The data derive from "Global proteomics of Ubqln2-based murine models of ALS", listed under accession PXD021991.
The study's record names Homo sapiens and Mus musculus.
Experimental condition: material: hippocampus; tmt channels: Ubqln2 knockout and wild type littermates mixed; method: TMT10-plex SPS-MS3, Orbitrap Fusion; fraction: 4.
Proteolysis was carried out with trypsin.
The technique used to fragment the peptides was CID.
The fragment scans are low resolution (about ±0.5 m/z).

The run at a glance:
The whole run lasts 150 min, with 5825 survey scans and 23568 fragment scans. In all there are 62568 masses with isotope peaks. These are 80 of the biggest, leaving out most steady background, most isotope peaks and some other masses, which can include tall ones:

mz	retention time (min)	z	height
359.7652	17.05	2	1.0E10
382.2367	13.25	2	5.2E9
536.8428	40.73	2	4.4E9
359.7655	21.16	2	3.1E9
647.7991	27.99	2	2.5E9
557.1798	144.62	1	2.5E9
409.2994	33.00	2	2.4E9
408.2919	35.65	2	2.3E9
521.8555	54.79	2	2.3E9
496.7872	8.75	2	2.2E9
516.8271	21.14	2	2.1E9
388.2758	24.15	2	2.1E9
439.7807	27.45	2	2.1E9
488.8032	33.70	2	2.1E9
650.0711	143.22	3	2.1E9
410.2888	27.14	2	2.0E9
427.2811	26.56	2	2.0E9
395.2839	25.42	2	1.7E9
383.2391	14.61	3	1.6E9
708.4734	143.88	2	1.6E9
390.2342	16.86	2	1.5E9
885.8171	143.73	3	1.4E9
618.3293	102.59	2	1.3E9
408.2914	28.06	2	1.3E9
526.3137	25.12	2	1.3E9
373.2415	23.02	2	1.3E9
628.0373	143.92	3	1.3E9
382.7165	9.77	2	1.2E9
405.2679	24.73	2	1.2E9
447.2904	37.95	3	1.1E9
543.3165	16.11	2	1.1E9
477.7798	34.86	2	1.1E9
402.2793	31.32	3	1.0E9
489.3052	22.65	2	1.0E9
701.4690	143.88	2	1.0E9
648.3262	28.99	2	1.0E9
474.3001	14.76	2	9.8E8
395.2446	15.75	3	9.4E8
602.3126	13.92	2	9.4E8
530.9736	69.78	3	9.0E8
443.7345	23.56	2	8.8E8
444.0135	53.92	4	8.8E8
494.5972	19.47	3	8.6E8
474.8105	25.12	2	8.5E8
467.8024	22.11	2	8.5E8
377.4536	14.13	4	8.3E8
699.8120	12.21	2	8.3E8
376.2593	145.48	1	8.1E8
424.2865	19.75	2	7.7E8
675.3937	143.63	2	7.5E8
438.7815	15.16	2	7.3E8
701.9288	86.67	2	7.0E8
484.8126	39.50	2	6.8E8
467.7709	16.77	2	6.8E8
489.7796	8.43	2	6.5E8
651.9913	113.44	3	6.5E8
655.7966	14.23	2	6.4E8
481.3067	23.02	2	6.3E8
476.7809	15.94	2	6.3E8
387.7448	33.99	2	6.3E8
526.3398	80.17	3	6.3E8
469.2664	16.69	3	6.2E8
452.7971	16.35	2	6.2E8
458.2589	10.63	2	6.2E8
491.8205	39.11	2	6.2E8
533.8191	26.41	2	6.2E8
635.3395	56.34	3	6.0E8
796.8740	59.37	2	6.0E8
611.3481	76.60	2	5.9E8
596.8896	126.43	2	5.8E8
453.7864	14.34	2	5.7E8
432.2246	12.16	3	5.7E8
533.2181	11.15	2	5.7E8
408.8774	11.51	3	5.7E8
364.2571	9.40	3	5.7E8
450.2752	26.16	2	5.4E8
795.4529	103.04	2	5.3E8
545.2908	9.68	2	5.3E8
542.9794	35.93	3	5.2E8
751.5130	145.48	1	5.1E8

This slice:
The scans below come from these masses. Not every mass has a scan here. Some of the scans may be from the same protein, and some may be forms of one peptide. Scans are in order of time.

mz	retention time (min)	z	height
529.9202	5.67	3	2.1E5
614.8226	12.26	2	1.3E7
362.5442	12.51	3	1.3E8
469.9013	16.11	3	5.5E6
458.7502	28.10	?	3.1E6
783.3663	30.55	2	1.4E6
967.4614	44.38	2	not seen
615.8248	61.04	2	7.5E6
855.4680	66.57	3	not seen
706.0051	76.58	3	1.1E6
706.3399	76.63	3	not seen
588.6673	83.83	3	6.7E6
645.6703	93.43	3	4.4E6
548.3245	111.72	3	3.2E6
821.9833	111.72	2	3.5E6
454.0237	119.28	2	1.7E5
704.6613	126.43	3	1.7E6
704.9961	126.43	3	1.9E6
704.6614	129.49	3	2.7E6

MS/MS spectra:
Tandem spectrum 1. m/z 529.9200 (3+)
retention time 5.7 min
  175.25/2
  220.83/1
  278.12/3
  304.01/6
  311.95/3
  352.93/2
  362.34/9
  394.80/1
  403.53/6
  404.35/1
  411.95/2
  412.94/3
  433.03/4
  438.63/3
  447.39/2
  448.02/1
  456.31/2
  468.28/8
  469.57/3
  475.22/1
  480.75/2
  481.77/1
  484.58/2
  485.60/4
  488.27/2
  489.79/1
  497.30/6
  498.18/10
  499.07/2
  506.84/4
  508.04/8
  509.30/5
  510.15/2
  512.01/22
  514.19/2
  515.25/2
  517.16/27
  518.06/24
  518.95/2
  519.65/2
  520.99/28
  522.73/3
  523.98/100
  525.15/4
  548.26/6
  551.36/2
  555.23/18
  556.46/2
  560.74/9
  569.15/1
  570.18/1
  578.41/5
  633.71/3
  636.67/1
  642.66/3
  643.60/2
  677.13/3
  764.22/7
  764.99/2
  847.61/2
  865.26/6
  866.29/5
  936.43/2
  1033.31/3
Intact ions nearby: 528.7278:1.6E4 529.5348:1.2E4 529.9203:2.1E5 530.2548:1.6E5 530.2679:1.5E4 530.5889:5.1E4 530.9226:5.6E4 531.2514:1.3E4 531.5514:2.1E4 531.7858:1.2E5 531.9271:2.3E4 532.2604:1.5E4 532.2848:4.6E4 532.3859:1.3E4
Peak annotations: y2 304.01, y4 548.26, y5 677.13, y6 764.22, y7 865.26, y9 1033.31, y9^2+ 517.16, y10^2+ 560.74, b2 468.28, b3 555.23, b3^2+ 278.12, b5^2+ 362.34, b6^2+ 412.94, b8^2+ 520.99, b9^2+ 578.41, b10^2+ 642.66, b8-18^2+ 512.01, parent-18^3+ 523.98
Proposed peptides:
1) [+229.1629]-THSPATSEDEER | secure, 99%

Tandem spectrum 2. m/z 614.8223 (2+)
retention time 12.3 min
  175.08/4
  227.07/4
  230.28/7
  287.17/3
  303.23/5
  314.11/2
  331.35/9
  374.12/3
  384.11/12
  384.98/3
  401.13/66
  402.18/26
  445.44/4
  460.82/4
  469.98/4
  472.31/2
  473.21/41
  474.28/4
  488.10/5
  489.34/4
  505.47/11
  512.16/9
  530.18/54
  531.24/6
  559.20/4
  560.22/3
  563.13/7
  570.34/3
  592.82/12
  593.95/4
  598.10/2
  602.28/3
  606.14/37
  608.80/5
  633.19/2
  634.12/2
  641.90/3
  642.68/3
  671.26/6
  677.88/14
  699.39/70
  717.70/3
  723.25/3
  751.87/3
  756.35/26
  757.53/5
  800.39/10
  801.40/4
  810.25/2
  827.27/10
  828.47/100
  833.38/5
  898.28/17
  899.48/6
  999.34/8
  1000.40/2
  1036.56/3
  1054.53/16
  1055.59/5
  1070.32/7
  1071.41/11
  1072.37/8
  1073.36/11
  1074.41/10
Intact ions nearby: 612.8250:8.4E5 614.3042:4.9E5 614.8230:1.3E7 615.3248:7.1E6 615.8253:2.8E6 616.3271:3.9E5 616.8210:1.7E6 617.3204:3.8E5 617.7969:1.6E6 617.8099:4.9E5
Peak annotations: y1 175.08, y3 401.13, y4 530.18, y6 756.35, y7 827.27, y8 898.28, b1 331.35, b3 473.21, b4 570.34, b5 699.39, b6 828.47, b8 1054.53, y4-18 512.16, b8-18 1036.56, a1 303.23, a2 374.12, a6 800.39, b2-18 or y3-17 384.11, parent-18^2+ 606.14, b3 13C 474.28, y4 13C 531.24, y6 13C 757.53, y8 13C 899.48, b8 13C 1055.59
Proposed peptides:
1) [+229.1629]-TAAPEEPER | secure, 99%

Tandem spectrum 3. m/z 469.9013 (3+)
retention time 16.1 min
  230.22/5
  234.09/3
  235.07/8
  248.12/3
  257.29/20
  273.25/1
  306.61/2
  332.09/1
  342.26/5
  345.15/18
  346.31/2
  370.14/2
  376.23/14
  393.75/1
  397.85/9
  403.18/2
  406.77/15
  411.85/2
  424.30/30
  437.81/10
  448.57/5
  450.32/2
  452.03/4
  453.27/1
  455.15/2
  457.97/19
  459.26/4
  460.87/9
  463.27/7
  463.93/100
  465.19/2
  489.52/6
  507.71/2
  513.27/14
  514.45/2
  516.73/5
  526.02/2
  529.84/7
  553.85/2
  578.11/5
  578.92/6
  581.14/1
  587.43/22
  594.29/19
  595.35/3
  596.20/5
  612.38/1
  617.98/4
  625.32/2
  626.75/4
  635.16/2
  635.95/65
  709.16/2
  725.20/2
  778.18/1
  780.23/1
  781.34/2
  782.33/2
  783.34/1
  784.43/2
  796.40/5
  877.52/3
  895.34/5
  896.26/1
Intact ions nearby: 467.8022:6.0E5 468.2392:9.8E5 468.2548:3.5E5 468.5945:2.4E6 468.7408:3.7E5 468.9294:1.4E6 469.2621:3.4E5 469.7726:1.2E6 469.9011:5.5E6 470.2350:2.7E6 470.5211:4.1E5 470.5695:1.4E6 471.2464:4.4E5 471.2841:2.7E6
Peak annotations: y1 376.23, y2 513.27, y2^2+ 257.29, y4^2+ 342.26, y5^2+ 406.77, y7^2+ 529.84, y8^2+ 587.43, y9^2+ 635.95, y9^3+ 424.30, b2 235.07, b5 596.20, b6 725.20, b7 796.40, b8 895.34, b9^2+ 516.73, b9^3+ 345.15, y3-18 594.29, y5-18^2+ 397.85, parent-18^3+ 463.93, y2 13C 514.45, b8 13C 896.26
Proposed peptides:
1) HPDMDEAVHK[+229.1629] | secure, 99%

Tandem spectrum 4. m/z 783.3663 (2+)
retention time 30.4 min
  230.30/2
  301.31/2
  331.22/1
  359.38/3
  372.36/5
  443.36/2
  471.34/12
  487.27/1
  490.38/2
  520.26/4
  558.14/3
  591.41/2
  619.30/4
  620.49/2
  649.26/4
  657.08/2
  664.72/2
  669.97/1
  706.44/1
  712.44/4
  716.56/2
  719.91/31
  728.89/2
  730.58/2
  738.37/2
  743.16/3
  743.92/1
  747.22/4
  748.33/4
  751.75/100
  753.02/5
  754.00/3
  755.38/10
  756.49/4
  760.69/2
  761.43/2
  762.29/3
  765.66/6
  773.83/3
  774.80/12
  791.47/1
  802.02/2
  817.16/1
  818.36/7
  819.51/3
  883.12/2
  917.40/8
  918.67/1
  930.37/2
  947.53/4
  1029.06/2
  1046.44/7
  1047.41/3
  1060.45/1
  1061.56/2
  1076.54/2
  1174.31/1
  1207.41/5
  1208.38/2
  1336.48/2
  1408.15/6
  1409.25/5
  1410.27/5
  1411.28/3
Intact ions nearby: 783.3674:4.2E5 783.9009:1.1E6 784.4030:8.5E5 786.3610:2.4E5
Peak annotations: y4 520.26, y5 649.26, y6 748.33, y8 947.53, y9 1076.54, y10 1207.41, b1 359.38, b3 619.30, b4 747.22, b5 818.36, b6 917.40, b7 1046.44, b3 13C 620.49, b7 13C 1047.41, y10 13C 1208.38
Proposed peptides:
1) [+229.1629]-EMEQAVEQC[+57.0215]GR | secure, 99%

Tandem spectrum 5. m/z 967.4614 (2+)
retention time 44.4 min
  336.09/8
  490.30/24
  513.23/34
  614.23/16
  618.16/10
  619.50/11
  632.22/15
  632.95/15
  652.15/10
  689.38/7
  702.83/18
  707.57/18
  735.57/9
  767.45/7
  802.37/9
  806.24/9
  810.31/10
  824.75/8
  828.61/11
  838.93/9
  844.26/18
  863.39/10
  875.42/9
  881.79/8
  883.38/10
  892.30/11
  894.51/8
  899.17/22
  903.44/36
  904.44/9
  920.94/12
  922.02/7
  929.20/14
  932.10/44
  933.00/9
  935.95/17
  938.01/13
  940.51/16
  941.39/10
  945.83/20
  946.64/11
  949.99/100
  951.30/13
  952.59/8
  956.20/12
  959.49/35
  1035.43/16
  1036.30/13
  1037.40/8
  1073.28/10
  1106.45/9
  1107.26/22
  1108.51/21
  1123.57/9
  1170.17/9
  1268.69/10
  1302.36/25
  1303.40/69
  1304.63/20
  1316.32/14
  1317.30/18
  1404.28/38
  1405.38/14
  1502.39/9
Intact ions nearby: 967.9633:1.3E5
Peak annotations: y3 490.30, y5 689.38, y7 875.42, y8 1035.43, y9 1106.45, b7 632.22, b6-18 513.23, b7-18 614.23, b9-18 810.31, y8 13C 1036.30
Proposed peptides:
1) [+42.0106]-SGGGTETPVAC[+57.0215]DAAQGGK[+229.1629] | probable, 90%

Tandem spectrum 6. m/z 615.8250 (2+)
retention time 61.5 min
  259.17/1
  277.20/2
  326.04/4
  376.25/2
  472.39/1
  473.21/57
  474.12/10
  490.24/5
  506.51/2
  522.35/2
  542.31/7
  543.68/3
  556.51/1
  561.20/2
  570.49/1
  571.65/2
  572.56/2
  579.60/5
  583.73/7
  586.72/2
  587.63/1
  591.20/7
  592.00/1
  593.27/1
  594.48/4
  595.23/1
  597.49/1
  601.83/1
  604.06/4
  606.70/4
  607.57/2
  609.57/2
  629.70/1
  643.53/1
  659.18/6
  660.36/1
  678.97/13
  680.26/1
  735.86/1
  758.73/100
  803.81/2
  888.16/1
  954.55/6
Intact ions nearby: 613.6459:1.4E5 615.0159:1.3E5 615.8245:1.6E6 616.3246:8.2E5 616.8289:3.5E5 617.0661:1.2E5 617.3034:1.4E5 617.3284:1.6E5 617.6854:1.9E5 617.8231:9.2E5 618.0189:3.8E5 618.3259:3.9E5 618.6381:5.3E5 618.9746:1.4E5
Peak annotations: y7 758.73, b4 659.18, b7 954.55, b3-18 542.31, y4 or b2 473.21, b4 13C 660.36
Proposed peptides:
1) [+229.1629]-ENSVVPVEE | probable, 95%

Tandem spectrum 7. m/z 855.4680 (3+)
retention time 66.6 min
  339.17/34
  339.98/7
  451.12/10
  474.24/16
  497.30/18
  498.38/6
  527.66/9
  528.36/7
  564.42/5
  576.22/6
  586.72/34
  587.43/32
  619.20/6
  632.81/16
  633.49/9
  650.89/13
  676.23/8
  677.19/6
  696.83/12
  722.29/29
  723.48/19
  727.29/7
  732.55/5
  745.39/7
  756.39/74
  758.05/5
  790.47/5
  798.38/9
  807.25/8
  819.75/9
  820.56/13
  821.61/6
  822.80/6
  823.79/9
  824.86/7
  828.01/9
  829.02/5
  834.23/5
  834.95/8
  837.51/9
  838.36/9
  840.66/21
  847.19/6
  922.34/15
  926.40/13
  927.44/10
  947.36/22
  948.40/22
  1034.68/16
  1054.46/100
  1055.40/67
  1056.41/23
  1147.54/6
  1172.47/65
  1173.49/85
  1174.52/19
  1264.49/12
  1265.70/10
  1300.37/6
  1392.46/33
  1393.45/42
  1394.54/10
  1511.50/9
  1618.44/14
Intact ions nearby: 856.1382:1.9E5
Peak annotations: y4 497.30, y6 722.29, y8 947.36, y8^2+ 474.24, y10 1172.47, y10^2+ 586.72, y11^2+ 650.89, y13^2+ 756.39, y14^2+ 819.75, b4 727.29, b5 798.38, b6 926.40, b7 1054.46, b7^2+ 527.66, b8^2+ 576.22, b9 1264.49, b9^2+ 632.81, b10^2+ 696.83, b11^2+ 745.39, b14^2+ 922.34, b16^2+ 1034.68, b18^2+ 1147.54, y4 13C 498.38, b7 13C 1055.40
Proposed peptides:
1) [+229.1629]-LQQQAQQPLQPQPQPQPQPR | probable, 90%

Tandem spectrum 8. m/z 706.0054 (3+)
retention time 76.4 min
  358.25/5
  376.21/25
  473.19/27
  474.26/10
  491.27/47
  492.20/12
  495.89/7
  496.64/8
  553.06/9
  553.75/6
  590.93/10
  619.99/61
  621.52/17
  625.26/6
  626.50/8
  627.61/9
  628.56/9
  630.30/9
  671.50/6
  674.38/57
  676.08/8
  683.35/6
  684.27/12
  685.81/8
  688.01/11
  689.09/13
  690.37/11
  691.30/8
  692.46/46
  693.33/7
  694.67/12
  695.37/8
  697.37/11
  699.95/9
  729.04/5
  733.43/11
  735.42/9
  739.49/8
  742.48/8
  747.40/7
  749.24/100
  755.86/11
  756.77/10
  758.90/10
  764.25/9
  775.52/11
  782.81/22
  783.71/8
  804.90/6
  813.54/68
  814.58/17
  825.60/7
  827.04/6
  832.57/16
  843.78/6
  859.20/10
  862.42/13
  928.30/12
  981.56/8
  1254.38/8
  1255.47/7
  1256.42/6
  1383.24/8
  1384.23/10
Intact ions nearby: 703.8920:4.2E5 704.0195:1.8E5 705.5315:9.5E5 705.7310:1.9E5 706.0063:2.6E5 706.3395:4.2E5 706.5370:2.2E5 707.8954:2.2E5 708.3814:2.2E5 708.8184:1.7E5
Peak annotations: y1 376.21, y2 491.27, y4 733.43, y5 862.42, b9 1254.38, b9^2+ 627.61, b10^2+ 692.46, b11^2+ 749.24, b12^2+ 813.54, y1-18 358.25, y2-18 473.19, b10-18^2+ 683.35, parent-18^3+ 699.95, y2 13C 492.20, b9 13C 1255.47
Proposed peptides:
1) [+229.1629]-TSFDENDSEELEDK[+229.1629] | probable, 90%

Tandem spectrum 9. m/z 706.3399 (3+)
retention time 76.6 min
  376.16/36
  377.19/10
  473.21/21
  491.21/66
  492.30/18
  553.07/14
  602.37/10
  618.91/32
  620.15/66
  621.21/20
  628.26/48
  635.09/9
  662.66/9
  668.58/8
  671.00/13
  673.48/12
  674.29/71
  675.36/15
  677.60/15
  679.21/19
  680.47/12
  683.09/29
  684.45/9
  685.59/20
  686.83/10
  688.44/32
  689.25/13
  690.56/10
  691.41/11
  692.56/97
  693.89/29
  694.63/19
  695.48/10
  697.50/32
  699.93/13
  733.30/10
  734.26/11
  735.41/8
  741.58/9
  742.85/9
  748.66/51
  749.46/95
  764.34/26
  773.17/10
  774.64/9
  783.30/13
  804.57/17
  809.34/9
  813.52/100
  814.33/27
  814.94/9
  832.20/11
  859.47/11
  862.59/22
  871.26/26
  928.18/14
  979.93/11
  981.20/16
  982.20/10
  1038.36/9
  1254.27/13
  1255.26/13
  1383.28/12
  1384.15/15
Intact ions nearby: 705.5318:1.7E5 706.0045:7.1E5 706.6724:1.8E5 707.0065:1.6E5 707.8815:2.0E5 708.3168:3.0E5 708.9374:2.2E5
Peak annotations: y1 376.16, y2 491.21, y3 620.15, y4 733.30, b5 809.34, b7 1038.36, b9 1254.27, b9^2+ 628.26, b10^2+ 692.56, b11^2+ 748.66, b12^2+ 813.52, b13^2+ 871.26, y2-18 473.21, b9-18^2+ 618.91, parent-18^3+ 699.93, y1 13C 377.19, y2 13C 492.30, y3 13C 621.21
Proposed peptides:
1) [+229.1629]-TSFDENDSEELEDK[+229.1629] as its M+1 isotope | secure, 99%

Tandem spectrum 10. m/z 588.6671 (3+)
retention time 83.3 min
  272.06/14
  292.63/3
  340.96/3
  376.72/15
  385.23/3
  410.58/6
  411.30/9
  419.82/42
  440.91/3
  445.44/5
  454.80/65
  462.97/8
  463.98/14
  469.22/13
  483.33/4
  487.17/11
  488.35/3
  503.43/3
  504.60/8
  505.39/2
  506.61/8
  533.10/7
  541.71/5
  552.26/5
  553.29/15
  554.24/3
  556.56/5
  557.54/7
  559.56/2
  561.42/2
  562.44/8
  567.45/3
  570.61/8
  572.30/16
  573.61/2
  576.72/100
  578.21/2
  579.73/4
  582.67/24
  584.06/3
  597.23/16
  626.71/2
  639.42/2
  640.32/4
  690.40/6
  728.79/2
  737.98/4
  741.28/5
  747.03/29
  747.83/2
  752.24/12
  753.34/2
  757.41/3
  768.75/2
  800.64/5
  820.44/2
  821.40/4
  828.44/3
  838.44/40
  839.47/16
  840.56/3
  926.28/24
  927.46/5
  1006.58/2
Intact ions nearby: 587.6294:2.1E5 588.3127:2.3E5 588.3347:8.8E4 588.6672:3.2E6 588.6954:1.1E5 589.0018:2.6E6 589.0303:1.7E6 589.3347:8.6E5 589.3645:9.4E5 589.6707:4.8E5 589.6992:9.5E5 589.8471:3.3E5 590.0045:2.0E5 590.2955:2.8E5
Peak annotations: y2 272.06, y3 385.23, y5 553.29, y6 640.32, y7 741.28, y8 838.44, y8^2+ 419.82, y10^2+ 506.61, y13^2+ 639.42, b3 487.17, b6 752.24, b6^2+ 376.72, b8 926.28, b8^2+ 463.98, b14^2+ 747.03, b3-18 469.22, b8-18^2+ 454.80, b11-18^2+ 597.23, parent-18^3+ 582.67, b3 13C 488.35, y5 13C 554.24, b6 13C 753.34, b8 13C 927.46
Proposed peptides:
1) [+229.1629]-GSLPPASSPTSPALPR | secure, 99%

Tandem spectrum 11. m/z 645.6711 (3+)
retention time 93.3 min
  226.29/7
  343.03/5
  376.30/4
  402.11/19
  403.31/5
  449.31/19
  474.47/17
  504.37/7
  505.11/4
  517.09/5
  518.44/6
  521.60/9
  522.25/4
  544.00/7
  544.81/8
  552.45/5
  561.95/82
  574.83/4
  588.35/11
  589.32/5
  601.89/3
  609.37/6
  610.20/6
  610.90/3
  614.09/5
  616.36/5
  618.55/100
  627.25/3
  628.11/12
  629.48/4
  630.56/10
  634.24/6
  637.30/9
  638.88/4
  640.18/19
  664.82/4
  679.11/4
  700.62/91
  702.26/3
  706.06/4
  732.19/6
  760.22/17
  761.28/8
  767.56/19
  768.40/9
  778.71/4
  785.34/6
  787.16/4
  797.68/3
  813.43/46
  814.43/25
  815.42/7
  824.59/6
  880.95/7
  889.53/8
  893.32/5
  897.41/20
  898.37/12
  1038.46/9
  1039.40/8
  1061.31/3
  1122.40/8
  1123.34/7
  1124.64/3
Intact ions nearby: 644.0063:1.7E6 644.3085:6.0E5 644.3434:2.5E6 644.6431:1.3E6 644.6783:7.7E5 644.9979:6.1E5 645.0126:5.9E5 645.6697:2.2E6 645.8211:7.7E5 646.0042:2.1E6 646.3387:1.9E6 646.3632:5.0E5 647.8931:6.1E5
Peak annotations: y3 402.11, y4 517.09, y6 760.22, y7 897.41, y7^2+ 449.31, y9 1122.40, y9^2+ 561.95, y10^2+ 618.55, b1 343.03, b5 813.43, b7 1038.46, b8^2+ 588.35, b11^2+ 767.56, b12^2+ 824.59, b13^2+ 880.95, y5-18 627.25, y5-17 628.11, b9-17^2+ or b9-18^2+ 637.30, b10-18^2+ or b4 700.62, y6 13C 761.28, b5 13C 814.43, y7 13C 898.37, y9 13C 1123.34
Proposed peptides:
1) [+229.1629]-LMPELPQHDQDNLR | secure, 99%

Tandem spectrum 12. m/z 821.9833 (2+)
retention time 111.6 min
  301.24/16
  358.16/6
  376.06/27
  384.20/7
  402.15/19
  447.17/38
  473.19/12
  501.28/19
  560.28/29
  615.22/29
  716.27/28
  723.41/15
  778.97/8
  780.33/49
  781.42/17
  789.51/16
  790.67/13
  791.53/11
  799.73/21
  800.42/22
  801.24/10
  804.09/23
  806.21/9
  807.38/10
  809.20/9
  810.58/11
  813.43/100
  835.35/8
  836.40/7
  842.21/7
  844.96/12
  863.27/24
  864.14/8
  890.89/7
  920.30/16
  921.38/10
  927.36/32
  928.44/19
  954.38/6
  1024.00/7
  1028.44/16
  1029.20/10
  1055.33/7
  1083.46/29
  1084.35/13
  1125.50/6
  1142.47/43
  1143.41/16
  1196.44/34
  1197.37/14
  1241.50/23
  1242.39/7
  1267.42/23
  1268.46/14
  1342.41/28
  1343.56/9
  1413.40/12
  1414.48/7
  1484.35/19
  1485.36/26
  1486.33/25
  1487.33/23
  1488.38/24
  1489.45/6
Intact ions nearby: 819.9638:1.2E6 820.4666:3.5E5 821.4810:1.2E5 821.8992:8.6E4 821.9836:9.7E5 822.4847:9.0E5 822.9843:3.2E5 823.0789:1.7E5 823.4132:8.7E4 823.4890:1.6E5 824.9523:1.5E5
Peak annotations: y1 376.06, y2 447.17, y3 560.28, y4 723.41, y5 780.33, y6 927.36, y7 1028.44, y8 1142.47, y9 1241.50, b2 402.15, b3 501.28, b4 615.22, b5 716.27, b6 863.27, b7 920.30, b8 1083.46, b9 1196.44, b10 1267.42, y1-18 358.16, y8-17 1125.50, b2-18 384.20, a3 473.19, a6 835.35, a8 1055.33, y5 13C 781.42, b6 13C 864.14, b7 13C 921.38, y6 13C 928.44, b8 13C 1084.35, y8 13C 1143.41, b9 13C 1197.37, y9 13C 1242.39, b10 13C 1268.46
Proposed peptides:
1) [+229.1629]-ATVNTFGYIAK[+229.1629] | secure, 99%

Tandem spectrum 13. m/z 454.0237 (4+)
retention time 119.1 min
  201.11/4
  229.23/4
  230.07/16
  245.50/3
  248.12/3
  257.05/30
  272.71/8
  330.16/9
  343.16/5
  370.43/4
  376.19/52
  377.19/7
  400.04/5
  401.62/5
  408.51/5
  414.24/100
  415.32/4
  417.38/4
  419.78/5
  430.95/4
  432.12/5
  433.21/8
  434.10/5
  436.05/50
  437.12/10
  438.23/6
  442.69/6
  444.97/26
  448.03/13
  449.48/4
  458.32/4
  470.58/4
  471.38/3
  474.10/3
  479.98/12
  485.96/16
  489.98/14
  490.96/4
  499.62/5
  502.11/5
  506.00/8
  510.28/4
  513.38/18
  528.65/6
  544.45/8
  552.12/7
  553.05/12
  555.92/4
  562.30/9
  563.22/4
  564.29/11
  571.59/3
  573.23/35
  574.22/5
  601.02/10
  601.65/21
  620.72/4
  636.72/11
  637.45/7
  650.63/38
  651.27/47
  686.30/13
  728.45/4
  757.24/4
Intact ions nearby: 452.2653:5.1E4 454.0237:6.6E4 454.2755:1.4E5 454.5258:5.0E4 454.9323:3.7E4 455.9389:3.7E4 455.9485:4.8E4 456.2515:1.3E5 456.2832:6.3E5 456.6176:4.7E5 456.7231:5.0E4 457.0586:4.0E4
Peak annotations: y1 376.19, y2 513.38, y2^2+ 257.05, y7^2+ 564.29, y8^3+ 414.24, b1 343.16, b2 458.32, b3 573.23, b4 686.30, b8^2+ 601.65, b9^2+ 651.27, b10^3+ 479.98, y1 13C 377.19, b3 13C 574.22
Proposed peptides:
1) [+229.1629]-LDDLVRPYVHK[+229.1629] | favoured, 80%

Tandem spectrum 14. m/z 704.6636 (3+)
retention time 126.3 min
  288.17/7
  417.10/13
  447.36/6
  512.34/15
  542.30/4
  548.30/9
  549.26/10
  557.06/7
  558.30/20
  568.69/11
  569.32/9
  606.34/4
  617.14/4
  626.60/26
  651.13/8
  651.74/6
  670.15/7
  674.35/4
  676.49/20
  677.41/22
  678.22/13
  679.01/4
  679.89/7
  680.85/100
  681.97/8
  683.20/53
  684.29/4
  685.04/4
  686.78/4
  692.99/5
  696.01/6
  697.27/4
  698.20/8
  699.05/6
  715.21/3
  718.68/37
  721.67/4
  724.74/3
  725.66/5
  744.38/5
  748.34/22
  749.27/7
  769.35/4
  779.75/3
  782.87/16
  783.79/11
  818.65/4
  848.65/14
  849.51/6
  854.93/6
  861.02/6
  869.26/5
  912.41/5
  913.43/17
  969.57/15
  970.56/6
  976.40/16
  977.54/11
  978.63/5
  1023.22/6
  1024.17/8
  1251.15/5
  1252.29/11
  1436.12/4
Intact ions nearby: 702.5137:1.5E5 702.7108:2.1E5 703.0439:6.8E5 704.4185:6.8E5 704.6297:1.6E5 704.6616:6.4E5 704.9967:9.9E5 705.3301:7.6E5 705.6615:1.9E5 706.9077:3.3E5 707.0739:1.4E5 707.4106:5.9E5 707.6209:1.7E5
Peak annotations: y2 288.17, y3 417.10, y4 548.30, y5 677.41, y6 748.34, y8 976.40, y13^2+ 769.35, b7 1023.22, b7^2+ 512.34, b8^2+ 568.69, b9^2+ 626.60, b10^2+ 683.20, b11^2+ 718.68, b12^2+ 782.87, b13^2+ 848.65, b15^2+ 969.57, y6 13C 749.27, y8 13C 977.54
Proposed peptides:
1) [+229.1629]-DTEGM[+15.9949]DEIDLAEMELR | probable, 90%

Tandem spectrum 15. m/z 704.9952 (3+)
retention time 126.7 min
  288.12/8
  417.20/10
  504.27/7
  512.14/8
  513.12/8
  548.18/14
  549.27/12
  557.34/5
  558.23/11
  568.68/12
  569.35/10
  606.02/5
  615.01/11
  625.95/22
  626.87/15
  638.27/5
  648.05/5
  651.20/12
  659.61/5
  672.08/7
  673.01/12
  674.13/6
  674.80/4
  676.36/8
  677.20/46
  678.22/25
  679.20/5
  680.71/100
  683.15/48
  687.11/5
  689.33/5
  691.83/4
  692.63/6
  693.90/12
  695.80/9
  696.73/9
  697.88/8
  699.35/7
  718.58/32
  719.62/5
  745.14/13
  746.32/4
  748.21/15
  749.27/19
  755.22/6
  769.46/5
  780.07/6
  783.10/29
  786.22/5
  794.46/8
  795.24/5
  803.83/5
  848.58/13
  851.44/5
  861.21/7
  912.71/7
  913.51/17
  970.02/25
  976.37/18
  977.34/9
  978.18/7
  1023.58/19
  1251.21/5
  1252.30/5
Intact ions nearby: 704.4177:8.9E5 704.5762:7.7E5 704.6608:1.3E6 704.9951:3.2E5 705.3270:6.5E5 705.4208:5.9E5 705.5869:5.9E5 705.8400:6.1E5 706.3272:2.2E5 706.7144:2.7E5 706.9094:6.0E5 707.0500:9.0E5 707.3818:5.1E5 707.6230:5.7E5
Peak annotations: y2 288.12, y3 417.20, y4 548.18, y5 677.20, y6 748.21, y7 861.21, y8 976.37, y13^2+ 769.46, b8^2+ 568.68, b10^2+ 683.15, b11^2+ 718.58, b12^2+ 783.10, b13^2+ 848.58, b14^2+ 912.71, y5 13C 678.22, y8 13C 977.34
Proposed peptides:
1) [+229.1629]-DTEGM[+15.9949]DEIDLAEMELR as its M+1 isotope | secure, 99%

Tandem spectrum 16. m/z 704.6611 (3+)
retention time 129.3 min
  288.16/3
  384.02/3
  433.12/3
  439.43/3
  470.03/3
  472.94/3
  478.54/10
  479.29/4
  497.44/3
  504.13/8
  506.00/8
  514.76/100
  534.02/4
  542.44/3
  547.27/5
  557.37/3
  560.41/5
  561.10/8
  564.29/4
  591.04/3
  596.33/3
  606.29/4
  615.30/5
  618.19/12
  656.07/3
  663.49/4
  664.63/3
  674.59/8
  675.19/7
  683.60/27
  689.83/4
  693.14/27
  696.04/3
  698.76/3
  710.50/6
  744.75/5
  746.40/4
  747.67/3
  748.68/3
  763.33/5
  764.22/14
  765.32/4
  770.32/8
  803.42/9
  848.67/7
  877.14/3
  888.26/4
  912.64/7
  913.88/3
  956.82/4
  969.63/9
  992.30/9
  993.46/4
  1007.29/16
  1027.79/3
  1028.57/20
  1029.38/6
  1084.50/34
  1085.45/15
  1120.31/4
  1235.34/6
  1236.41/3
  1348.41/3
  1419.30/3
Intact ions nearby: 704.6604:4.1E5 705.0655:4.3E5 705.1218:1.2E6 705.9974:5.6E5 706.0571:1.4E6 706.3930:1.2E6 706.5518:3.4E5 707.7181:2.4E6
Peak annotations: y2 288.16, y5 693.14, y6 764.22, y8 992.30, b5 763.33, b7 1007.29, b7^2+ 504.13, b8 1120.31, b8^2+ 561.10, b9 1235.34, b10 1348.41, b10^2+ 674.59, b15^2+ 969.63, b9^2+ or y10^2+ 618.19, y6 13C 765.32, y8 13C 993.46, b9 13C 1236.41
Proposed peptides:
1) [+229.1629]-DTEGMDEIDLAEM[+15.9949]ELR | secure, 99%

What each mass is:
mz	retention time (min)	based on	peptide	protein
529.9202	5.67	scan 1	[+229.1629]-THSPATSEDEER	Shank1
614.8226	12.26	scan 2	[+229.1629]-TAAPEEPER	Shank1
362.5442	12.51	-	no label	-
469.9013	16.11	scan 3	HPDMDEAVHK[+229.1629]	Shank1
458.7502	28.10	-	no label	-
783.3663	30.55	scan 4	[+229.1629]-EMEQAVEQC[+57.0215]GR	Ikbkb
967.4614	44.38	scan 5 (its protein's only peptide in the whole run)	[+42.0106]-SGGGTETPVAC[+57.0215]DAAQGGK[+229.1629]	Bloc1s5 (rests on one peptide)
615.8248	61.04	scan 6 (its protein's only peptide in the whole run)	[+229.1629]-ENSVVPVEE	Scn3b (rests on one peptide)
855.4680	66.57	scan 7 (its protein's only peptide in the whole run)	[+229.1629]-LQQQAQQPLQPQPQPQPQPR	Ints7 (rests on one peptide)
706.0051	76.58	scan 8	[+229.1629]-TSFDENDSEELEDK[+229.1629]	Eif5b
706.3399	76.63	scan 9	[+229.1629]-TSFDENDSEELEDK[+229.1629] as its M+1 isotope	Eif5b
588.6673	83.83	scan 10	[+229.1629]-GSLPPASSPTSPALPR	Shank1
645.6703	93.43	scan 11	[+229.1629]-LMPELPQHDQDNLR	Ltn1
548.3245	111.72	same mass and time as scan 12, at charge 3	[+229.1629]-ATVNTFGYIAK[+229.1629]	Sf3b1
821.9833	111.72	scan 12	[+229.1629]-ATVNTFGYIAK[+229.1629]	Sf3b1
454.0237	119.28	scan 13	[+229.1629]-LDDLVRPYVHK[+229.1629] (uncertain)	Sf3b1, if the peptide is right
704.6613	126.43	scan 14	[+229.1629]-DTEGM[+15.9949]DEIDLAEMELR	Atp2b4
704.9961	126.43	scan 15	[+229.1629]-DTEGM[+15.9949]DEIDLAEMELR as its M+1 isotope	Atp2b4
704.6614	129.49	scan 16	[+229.1629]-DTEGMDEIDLAEM[+15.9949]ELR	Atp2b4

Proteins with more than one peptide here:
- Scans 1, 2, 3 and 10: 4 peptides of SH3 and multiple ankyrin repeat domains protein 1 (Shank1, D3YZU1). These scans cover residues 2-13, 759-768, 1131-1146 and 1485-1493 of its 2167 residues.